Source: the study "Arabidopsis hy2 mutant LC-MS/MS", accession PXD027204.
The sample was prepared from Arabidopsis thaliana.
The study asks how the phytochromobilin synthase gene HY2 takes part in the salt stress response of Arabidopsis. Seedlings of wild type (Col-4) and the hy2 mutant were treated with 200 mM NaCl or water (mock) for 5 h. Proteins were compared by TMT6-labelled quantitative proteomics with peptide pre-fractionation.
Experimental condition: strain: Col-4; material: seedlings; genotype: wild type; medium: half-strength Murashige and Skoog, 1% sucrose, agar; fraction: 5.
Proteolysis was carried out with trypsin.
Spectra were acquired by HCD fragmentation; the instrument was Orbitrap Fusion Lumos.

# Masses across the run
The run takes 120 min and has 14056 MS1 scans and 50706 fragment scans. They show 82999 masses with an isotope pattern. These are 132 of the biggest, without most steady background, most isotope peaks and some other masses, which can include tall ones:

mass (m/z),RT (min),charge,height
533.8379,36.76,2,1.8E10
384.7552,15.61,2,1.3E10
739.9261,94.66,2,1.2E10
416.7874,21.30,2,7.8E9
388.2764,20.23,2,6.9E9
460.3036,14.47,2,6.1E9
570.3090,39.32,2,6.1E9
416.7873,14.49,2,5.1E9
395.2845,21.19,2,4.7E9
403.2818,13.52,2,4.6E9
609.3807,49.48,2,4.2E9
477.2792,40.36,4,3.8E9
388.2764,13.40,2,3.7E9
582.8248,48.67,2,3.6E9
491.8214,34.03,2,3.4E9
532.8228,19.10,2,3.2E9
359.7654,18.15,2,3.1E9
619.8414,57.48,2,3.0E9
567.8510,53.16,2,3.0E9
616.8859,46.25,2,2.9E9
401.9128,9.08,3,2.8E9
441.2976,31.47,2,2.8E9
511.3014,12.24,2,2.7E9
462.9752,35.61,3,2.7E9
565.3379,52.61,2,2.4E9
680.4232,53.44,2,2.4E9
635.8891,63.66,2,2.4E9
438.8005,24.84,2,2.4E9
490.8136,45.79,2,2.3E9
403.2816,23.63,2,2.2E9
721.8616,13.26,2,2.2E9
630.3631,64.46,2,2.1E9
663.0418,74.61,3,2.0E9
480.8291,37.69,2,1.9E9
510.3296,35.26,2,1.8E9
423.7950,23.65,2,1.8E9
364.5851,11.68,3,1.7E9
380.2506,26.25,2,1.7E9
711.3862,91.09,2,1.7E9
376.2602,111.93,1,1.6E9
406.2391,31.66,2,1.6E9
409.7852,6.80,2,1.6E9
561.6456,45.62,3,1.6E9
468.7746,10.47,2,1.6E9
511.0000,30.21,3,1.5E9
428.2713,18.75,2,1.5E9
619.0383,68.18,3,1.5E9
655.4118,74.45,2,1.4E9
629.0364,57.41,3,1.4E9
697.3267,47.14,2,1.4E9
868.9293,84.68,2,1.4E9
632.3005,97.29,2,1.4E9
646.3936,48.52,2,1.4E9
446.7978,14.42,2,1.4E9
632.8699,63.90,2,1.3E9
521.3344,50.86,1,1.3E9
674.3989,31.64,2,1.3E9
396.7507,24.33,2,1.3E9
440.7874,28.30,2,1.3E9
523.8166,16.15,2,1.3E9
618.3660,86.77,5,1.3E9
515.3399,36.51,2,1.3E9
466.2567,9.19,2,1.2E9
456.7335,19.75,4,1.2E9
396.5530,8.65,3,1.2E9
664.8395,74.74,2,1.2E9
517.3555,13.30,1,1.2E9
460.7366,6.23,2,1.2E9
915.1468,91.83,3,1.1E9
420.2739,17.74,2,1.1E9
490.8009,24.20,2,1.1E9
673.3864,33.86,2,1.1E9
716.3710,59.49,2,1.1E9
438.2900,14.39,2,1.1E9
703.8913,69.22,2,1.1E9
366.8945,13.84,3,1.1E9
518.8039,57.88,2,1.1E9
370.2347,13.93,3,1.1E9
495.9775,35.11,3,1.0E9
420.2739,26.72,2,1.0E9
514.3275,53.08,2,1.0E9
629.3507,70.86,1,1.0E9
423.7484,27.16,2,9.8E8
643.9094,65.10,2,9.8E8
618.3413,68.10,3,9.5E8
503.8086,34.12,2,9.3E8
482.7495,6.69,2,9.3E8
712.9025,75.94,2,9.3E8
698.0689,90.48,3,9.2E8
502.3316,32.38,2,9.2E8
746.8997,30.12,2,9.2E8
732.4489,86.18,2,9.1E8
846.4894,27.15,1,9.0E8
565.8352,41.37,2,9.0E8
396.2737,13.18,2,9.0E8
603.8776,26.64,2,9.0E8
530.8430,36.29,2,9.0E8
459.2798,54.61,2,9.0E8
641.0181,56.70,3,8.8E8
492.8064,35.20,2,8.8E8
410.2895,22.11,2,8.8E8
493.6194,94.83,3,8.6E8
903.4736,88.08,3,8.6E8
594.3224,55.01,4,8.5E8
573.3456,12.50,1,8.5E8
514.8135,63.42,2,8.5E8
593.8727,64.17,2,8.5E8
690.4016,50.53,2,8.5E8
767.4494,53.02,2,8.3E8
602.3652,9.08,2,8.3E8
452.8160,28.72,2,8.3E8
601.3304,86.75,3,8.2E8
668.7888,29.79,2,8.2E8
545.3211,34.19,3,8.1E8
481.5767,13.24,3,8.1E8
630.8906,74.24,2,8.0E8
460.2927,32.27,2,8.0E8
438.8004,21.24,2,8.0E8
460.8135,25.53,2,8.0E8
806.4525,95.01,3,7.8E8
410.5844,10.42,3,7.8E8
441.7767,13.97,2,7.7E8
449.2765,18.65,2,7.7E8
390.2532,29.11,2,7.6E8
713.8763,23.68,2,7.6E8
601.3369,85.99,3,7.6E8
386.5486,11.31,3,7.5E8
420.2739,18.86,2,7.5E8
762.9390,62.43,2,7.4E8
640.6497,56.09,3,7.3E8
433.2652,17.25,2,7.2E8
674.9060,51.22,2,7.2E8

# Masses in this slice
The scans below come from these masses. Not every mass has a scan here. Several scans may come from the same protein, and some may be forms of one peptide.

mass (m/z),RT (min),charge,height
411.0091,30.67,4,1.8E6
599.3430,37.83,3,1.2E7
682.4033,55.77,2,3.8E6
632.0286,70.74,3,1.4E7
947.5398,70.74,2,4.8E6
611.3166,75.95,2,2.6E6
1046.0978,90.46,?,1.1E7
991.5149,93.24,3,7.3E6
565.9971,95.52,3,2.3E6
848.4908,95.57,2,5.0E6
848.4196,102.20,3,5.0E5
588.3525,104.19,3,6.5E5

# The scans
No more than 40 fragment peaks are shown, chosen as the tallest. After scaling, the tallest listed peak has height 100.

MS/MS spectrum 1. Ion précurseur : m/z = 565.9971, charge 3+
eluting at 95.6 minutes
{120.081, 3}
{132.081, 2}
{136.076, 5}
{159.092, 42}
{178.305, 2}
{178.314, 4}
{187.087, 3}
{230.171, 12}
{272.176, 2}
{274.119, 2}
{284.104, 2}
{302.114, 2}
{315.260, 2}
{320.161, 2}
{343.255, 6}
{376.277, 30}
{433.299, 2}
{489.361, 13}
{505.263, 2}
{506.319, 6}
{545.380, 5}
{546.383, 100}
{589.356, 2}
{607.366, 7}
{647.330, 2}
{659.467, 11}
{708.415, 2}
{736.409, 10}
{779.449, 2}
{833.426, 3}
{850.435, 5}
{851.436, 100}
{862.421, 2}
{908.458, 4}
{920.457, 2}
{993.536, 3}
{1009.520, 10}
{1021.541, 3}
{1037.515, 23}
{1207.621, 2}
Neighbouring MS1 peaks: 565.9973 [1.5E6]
Marked peaks: {"136.076": "imm(Y)", "159.092": "imm(W)", "230.171": "cleaved tag", "274.119": "int. DW-CO", "302.114": "int. DW", "315.260": "a1", "343.255": "b1", "376.277": "y1", "489.361": "y2", "506.319": "b2", "546.383": "y3", "589.356": "b3-H2O", "607.366": "b3", "659.467": "y4", "708.415": "a4", "736.409": "b4", "833.426": "b5-H2O", "851.436": "b5", "1009.520": "a6", "1037.515": "b6", "1207.621": "b8"}
Leading candidate: [TMT6plex]-LYTEDWIGLK[TMT6plex]
P(correct): 0.99
From: hypothetical protein (AT9943_LOCUS15885, A0A7G2EY79)

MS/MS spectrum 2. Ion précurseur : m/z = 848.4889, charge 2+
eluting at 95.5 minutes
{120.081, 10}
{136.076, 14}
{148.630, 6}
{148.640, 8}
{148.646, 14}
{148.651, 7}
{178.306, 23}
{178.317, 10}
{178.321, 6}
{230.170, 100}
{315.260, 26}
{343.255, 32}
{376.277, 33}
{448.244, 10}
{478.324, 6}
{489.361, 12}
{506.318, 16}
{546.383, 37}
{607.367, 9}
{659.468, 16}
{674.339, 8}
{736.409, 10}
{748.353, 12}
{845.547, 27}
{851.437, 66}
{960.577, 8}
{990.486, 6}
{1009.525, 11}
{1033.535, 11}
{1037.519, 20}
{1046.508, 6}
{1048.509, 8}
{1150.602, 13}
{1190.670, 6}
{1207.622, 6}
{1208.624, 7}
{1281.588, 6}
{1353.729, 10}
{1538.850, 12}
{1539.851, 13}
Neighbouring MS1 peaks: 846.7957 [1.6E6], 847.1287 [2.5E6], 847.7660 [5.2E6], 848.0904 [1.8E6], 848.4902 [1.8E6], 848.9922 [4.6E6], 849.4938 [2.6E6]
The same neutral mass as scan 1, in a different charge state and at about the same time. Recurring here: that scan's b4, b5, b6, b8, y1, y2, y3 and y4.
Marked peaks: {"136.076": "imm(Y)", "230.170": "cleaved tag", "315.260": "a1", "343.255": "b1", "376.277": "y1", "478.324": "a2", "489.361": "y2", "506.318": "b2", "546.383": "y3", "607.367": "b3", "659.468": "y4", "736.409": "b4", "845.547": "y5", "851.437": "b5", "960.577": "y6", "1009.525": "a6", "1037.519": "b6", "1150.602": "b7", "1190.670": "y8", "1207.622": "b8", "1208.624": "b8 isotope", "1353.729": "y9"}
Leading candidate: [TMT6plex]-LYTEDWIGLK[TMT6plex]
P(correct): 0.99
From: hypothetical protein (AT9943_LOCUS15885, A0A7G2EY79)

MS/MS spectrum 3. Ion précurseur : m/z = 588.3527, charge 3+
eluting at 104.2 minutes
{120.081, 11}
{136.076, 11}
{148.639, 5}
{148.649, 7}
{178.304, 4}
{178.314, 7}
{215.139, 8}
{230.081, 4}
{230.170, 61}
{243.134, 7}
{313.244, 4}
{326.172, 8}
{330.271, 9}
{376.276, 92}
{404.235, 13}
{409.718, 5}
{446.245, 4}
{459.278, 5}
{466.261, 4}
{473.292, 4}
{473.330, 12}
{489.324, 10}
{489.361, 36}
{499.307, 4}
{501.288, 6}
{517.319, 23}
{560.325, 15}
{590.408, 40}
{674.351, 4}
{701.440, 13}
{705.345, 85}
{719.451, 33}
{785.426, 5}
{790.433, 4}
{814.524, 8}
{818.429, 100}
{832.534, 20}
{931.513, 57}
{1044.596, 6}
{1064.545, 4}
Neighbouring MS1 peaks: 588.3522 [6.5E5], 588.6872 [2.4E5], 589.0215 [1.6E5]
Marked peaks: {"215.139": "int. TL", "230.170": "cleaved tag", "243.134": "int. LE", "376.276": "y1", "459.278": "b2", "489.361": "y2", "590.408": "y3", "701.440": "y4-H2O", "705.345": "b4", "719.451": "y4", "790.433": "a5", "814.524": "y5-H2O", "818.429": "b5", "832.534": "y5", "931.513": "b6", "1044.596": "b7"}
Leading candidate: [TMT6plex]-QTMDIILETLK[TMT6plex]
P(correct): 0.99
From: Sterol 3-beta-glucosyltransferase UGT80B1 (UGT80B1, Q9XIG1)

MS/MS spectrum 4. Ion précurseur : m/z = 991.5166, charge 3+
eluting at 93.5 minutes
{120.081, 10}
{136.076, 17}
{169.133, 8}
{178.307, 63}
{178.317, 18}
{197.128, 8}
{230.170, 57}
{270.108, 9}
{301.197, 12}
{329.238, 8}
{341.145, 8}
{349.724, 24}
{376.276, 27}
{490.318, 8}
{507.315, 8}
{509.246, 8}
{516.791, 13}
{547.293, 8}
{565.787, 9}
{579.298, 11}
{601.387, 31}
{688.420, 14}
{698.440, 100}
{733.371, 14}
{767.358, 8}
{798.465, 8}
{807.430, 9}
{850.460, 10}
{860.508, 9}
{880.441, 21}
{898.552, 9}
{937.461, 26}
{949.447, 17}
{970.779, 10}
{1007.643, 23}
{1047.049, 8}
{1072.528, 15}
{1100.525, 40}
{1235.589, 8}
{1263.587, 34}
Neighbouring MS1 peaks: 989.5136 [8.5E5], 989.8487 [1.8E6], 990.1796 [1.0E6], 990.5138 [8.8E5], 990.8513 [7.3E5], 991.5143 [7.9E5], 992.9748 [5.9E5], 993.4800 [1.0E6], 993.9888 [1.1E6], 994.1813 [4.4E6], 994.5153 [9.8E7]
Marked peaks: {"120.081": "imm(F)", "136.076": "imm(Y)", "169.133": "int. PV-CO", "197.128": "int. PV", "230.170": "cleaved tag", "270.108": "int. PDG", "301.197": "y3++", "341.145": "int. PDGA", "349.724": "y4++", "376.276": "y1", "547.293": "b3", "601.387": "y3", "698.440": "y4", "733.371": "b4", "880.441": "b5", "937.461": "b6", "1007.643": "y7", "1047.049": "y18++", "1072.528": "a7", "1100.525": "b7", "1235.589": "a8", "1263.587": "b8"}
Leading candidate: [TMT6plex]-ETSWFGYYPDGASSSTPVLPPQK[TMT6plex]
P(correct): 0.90
From: hypothetical protein (AT9943_LOCUS15885, A0A7G2EY79)

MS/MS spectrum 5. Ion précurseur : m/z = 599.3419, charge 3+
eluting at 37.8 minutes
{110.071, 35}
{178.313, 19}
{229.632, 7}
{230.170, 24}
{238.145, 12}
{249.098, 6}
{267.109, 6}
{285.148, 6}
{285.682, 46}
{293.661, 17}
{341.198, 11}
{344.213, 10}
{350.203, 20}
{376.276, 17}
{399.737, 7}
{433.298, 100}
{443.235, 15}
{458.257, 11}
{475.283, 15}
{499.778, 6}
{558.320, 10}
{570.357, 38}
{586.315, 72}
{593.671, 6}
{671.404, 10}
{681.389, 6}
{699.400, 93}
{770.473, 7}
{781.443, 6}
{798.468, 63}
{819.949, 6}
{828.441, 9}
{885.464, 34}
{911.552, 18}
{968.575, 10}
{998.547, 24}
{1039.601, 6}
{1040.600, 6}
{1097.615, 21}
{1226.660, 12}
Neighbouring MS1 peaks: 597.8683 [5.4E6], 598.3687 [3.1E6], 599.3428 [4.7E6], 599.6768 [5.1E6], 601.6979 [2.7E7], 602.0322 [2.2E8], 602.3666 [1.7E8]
Marked peaks: {"110.071": "imm(H)", "230.170": "cleaved tag", "249.098": "int. EH-H2O", "267.109": "int. EH", "285.682": "y3++", "341.198": "y4-H2O++", "344.213": "b1", "350.203": "y4++", "376.276": "y1", "433.298": "y2", "443.235": "y6++", "458.257": "b2", "499.778": "y7++", "558.320": "a3", "570.357": "y3", "586.315": "b3", "593.671": "precursor-NH3+++", "671.404": "a4", "681.389": "b4-H2O", "699.400": "b4", "770.473": "a5", "781.443": "b5-NH3", "798.468": "b5", "828.441": "y5", "885.464": "y6", "911.552": "b6", "968.575": "b7", "998.547": "y7", "1097.615": "b8", "1226.660": "b9"}
Leading candidate: [TMT6plex]-NNQLVLGEEHGK[TMT6plex]
P(correct): 0.99
From: Jacalin-related lectin 20 (JAL20, O80998)

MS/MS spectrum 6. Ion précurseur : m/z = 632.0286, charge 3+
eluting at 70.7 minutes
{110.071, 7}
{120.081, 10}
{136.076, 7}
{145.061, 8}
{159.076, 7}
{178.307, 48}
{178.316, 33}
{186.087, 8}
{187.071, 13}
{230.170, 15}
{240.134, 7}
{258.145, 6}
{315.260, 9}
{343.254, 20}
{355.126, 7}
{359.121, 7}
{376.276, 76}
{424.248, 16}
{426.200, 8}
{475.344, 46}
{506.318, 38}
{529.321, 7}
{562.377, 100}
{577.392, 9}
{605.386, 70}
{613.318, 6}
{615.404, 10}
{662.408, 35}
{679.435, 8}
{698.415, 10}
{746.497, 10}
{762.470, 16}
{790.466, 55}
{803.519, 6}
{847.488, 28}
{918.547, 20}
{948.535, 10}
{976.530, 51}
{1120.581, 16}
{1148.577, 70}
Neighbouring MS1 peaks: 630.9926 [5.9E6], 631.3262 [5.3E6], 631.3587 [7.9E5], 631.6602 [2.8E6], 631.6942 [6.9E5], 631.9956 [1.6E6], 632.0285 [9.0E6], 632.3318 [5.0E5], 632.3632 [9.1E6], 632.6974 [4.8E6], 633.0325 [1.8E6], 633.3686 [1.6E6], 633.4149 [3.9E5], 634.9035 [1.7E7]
Marked peaks: {"136.076": "imm(Y)", "159.076": "int. AS", "186.087": "int. GQ", "187.071": "int. GE", "230.170": "cleaved tag", "240.134": "int. ASV-H2O", "258.145": "int. ASV", "315.260": "a1", "343.254": "b1", "359.121": "int. GEN[Deamidated]G", "376.276": "y1", "475.344": "y2", "506.318": "b2", "562.377": "y3", "577.392": "a3", "605.386": "b3", "615.404": "y4-H2O", "662.408": "b4", "746.497": "y5", "762.470": "a5", "790.466": "b5", "803.519": "y6", "847.488": "b6", "918.547": "y7", "948.535": "a7", "976.530": "b7", "1120.581": "a9", "1148.577": "b9"}
Leading candidate: [TMT6plex]-IYVGQGEN[Deamidated]GIASVK[TMT6plex]
P(correct): 0.98
From: Jacalin-related lectin 20 (JAL20, O80998)

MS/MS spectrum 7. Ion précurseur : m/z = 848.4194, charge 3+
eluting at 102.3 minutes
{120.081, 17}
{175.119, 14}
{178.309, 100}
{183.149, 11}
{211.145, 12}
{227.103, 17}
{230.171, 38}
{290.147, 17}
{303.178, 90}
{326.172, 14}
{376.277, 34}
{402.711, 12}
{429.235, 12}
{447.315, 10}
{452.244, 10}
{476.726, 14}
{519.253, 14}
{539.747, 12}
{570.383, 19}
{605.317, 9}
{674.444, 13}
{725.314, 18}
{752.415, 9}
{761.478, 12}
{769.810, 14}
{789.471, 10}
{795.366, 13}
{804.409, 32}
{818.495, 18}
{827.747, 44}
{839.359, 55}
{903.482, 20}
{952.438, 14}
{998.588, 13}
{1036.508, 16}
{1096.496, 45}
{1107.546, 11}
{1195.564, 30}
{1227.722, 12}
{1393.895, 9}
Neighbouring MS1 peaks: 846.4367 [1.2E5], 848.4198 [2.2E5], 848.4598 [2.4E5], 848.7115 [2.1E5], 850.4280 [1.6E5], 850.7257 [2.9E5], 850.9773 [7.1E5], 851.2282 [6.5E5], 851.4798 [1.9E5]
Marked peaks: {"120.081": "imm(F)", "175.119": "y1", "230.171": "cleaved tag", "303.178": "y2", "519.253": "y4", "725.314": "b4", "795.366": "y6", "839.359": "b5", "952.438": "b6", "1036.508": "y8", "1096.496": "b8", "1107.546": "y9", "1195.564": "b9"}
Leading candidate: [TMT6plex]-GC[Carbamidomethyl]YDNISGVIQALQFETN[Deamidated]QR
P(correct): 0.98
From: Jacalin-related lectin 20 (JAL20, O80998)

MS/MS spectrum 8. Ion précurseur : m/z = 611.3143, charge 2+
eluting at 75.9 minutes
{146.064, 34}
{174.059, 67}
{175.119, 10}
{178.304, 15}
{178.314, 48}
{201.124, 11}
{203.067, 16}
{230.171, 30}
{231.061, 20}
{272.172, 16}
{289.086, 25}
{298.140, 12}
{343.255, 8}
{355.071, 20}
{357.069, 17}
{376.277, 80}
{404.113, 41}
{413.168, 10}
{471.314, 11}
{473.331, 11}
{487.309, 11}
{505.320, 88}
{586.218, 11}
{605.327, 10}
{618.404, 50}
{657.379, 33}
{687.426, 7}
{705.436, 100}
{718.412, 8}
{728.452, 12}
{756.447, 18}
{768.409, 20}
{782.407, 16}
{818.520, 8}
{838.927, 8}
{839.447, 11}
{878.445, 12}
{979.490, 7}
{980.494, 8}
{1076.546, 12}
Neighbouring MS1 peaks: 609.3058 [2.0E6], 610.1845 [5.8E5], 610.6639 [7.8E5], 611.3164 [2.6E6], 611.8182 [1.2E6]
Marked peaks: {"146.064": "a1", "174.059": "b1", "201.124": "int. LS", "203.067": "int. DD-CO", "230.171": "cleaved tag", "231.061": "int. DD", "289.086": "b2", "376.277": "y1", "404.113": "b3", "487.309": "y2-H2O", "505.320": "y2", "586.218": "b5-H2O", "618.404": "y3", "687.426": "y4-H2O", "705.436": "y4", "818.520": "y5"}
Leading candidate: [Acetyl]-MDDLSLEK[TMT6plex]
P(correct): 0.99
From: Uncharacterized protein F17O14.25 (F17O14.25, Q9C9Y2)

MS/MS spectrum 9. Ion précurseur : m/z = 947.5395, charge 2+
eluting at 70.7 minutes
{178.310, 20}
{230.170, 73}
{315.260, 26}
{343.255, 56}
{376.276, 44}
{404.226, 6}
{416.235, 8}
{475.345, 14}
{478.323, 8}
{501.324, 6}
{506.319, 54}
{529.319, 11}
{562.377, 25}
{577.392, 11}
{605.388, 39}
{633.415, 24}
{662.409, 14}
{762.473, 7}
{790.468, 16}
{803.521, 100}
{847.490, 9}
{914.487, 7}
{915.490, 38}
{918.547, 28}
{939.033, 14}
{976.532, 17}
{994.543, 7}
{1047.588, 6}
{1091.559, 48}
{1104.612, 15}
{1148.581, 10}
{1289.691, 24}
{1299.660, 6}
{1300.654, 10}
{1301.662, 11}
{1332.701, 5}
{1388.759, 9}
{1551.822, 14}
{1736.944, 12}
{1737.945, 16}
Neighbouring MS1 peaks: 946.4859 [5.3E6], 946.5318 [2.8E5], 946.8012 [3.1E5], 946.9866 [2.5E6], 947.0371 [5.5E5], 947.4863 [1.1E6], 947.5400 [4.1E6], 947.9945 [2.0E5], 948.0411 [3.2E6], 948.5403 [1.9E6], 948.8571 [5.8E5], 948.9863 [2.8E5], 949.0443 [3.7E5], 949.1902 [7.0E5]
The same neutral mass as scan 6, in a different charge state and at about the same time. The peaks in common include that scan's b6, b7, b9, y1, y2, y3, y6 and y7.
Marked peaks: {"230.170": "cleaved tag", "315.260": "a1", "343.255": "b1", "376.276": "y1", "475.345": "y2", "478.323": "a2", "506.319": "b2", "562.377": "y3", "577.392": "a3", "605.388": "b3", "633.415": "y4", "662.409": "b4", "762.473": "a5", "790.468": "b5", "803.521": "y6", "847.490": "b6", "918.547": "y7", "939.033": "precursor-NH3++", "976.532": "b7", "1047.588": "y8", "1091.559": "b8", "1104.612": "y9", "1148.581": "b9", "1289.691": "y11", "1332.701": "b11", "1388.759": "y12", "1551.822": "y13"}
Leading candidate: [TMT6plex]-IYVGQGEN[Deamidated]GIASVK[TMT6plex]
P(correct): 0.99
From: Jacalin-related lectin 20 (JAL20, O80998)

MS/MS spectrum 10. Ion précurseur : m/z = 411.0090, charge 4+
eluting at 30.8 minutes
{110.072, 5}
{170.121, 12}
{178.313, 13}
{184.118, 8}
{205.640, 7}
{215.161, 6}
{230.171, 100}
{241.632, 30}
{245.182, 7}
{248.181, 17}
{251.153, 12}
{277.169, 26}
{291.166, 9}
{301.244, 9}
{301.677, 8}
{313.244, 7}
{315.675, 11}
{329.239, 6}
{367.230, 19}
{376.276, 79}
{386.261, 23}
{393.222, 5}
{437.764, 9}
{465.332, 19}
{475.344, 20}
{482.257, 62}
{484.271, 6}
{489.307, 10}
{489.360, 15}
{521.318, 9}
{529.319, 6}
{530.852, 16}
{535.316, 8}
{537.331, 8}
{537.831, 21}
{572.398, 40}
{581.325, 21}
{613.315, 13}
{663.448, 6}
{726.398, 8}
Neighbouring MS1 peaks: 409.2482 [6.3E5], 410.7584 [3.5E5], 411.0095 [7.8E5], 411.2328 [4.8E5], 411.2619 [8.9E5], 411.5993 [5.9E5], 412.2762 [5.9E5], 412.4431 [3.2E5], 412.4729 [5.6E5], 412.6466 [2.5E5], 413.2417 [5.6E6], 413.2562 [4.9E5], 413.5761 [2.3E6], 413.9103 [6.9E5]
Marked peaks: {"110.072": "imm(H)", "184.118": "b1++", "230.171": "cleaved tag", "241.632": "b2++", "291.166": "b3++", "367.230": "b1", "376.276": "y1", "465.332": "y4++", "475.344": "y2", "482.257": "b2", "489.307": "int. MK[TMT6plex]", "530.852": "y5++", "535.316": "b5++", "572.398": "y3", "581.325": "b3"}
Leading candidate: [TMT6plex]-HDVMK[TMT6plex]PVK[TMT6plex]
P(correct): 0.99
From: tRNA (adenine(58)-N(1))-methyltransferase (T15N1_90, Q9LYK0)

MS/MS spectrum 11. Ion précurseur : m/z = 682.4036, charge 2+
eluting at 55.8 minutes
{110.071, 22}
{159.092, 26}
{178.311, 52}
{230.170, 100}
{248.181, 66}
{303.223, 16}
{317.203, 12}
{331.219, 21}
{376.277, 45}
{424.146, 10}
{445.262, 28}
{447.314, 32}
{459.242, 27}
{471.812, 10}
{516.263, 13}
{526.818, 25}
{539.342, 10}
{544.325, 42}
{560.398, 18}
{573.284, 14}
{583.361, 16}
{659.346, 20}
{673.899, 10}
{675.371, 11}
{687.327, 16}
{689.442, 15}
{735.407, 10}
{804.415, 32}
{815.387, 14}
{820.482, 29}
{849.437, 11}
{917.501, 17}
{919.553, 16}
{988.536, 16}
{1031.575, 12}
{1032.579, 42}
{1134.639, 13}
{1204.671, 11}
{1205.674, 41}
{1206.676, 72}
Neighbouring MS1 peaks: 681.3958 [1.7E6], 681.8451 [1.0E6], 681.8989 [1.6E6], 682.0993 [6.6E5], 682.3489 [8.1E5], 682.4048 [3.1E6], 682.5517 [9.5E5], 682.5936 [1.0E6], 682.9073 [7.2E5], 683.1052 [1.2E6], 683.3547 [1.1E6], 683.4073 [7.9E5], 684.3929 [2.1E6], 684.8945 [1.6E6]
Marked peaks: {"230.170": "cleaved tag", "317.203": "b1", "376.277": "y1", "445.262": "b2", "447.314": "y2", "544.325": "b3", "560.398": "y3", "673.899": "precursor-NH3++", "675.371": "b4", "689.442": "y4", "804.415": "b5", "820.482": "y5", "917.501": "b6", "919.553": "y6", "988.536": "b7"}
Leading candidate: [TMT6plex]-SQVMELAK[TMT6plex]
P(correct): 0.99
From: Sterol 3-beta-glucosyltransferase UGT80B1 (UGT80B1, Q9XIG1)

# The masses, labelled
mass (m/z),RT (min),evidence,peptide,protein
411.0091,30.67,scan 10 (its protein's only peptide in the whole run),[TMT6plex]-HDVMK[TMT6plex]PVK[TMT6plex],tRNA (adenine(58)-N(1))-methyltransferase (Q9LYK0) (rests on one peptide)
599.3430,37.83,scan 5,[TMT6plex]-NNQLVLGEEHGK[TMT6plex],JAL20
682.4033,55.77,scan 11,[TMT6plex]-SQVMELAK[TMT6plex],UGT80B1
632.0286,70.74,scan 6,[TMT6plex]-IYVGQGEN[Deamidated]GIASVK[TMT6plex],JAL20
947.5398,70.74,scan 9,[TMT6plex]-IYVGQGEN[Deamidated]GIASVK[TMT6plex],JAL20
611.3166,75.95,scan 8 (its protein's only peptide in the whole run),[Acetyl]-MDDLSLEK[TMT6plex],F17O14.25 (rests on one peptide)
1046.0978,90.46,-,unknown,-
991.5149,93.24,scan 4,[TMT6plex]-ETSWFGYYPDGASSSTPVLPPQK[TMT6plex],hypothetical protein (A0A7G2EY79)
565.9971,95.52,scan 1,[TMT6plex]-LYTEDWIGLK[TMT6plex],hypothetical protein (A0A7G2EY79)
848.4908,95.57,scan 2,[TMT6plex]-LYTEDWIGLK[TMT6plex],hypothetical protein (A0A7G2EY79)
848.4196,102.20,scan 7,[TMT6plex]-GC[Carbamidomethyl]YDNISGVIQALQFETN[Deamidated]QR,JAL20
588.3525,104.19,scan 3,[TMT6plex]-QTMDIILETLK[TMT6plex],UGT80B1

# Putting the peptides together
- Scans 1, 2 and 4: 2 peptides of hypothetical protein (AT9943_LOCUS15885, A0A7G2EY79). These scans cover residues 221-243 and 246-255 of its 325 residues.
- Scans 3 and 11: 2 peptides of Sterol 3-beta-glucosyltransferase UGT80B1 (UGT80B1, Q9XIG1). These scans cover residues 425-435 and 548-555 of its 615 residues.
- Scans 5, 6, 7 and 9: 3 peptides of Jacalin-related lectin 20 (JAL20, O80998). These scans cover residues 82-101, 328-341 and 347-358 of its 449 residues.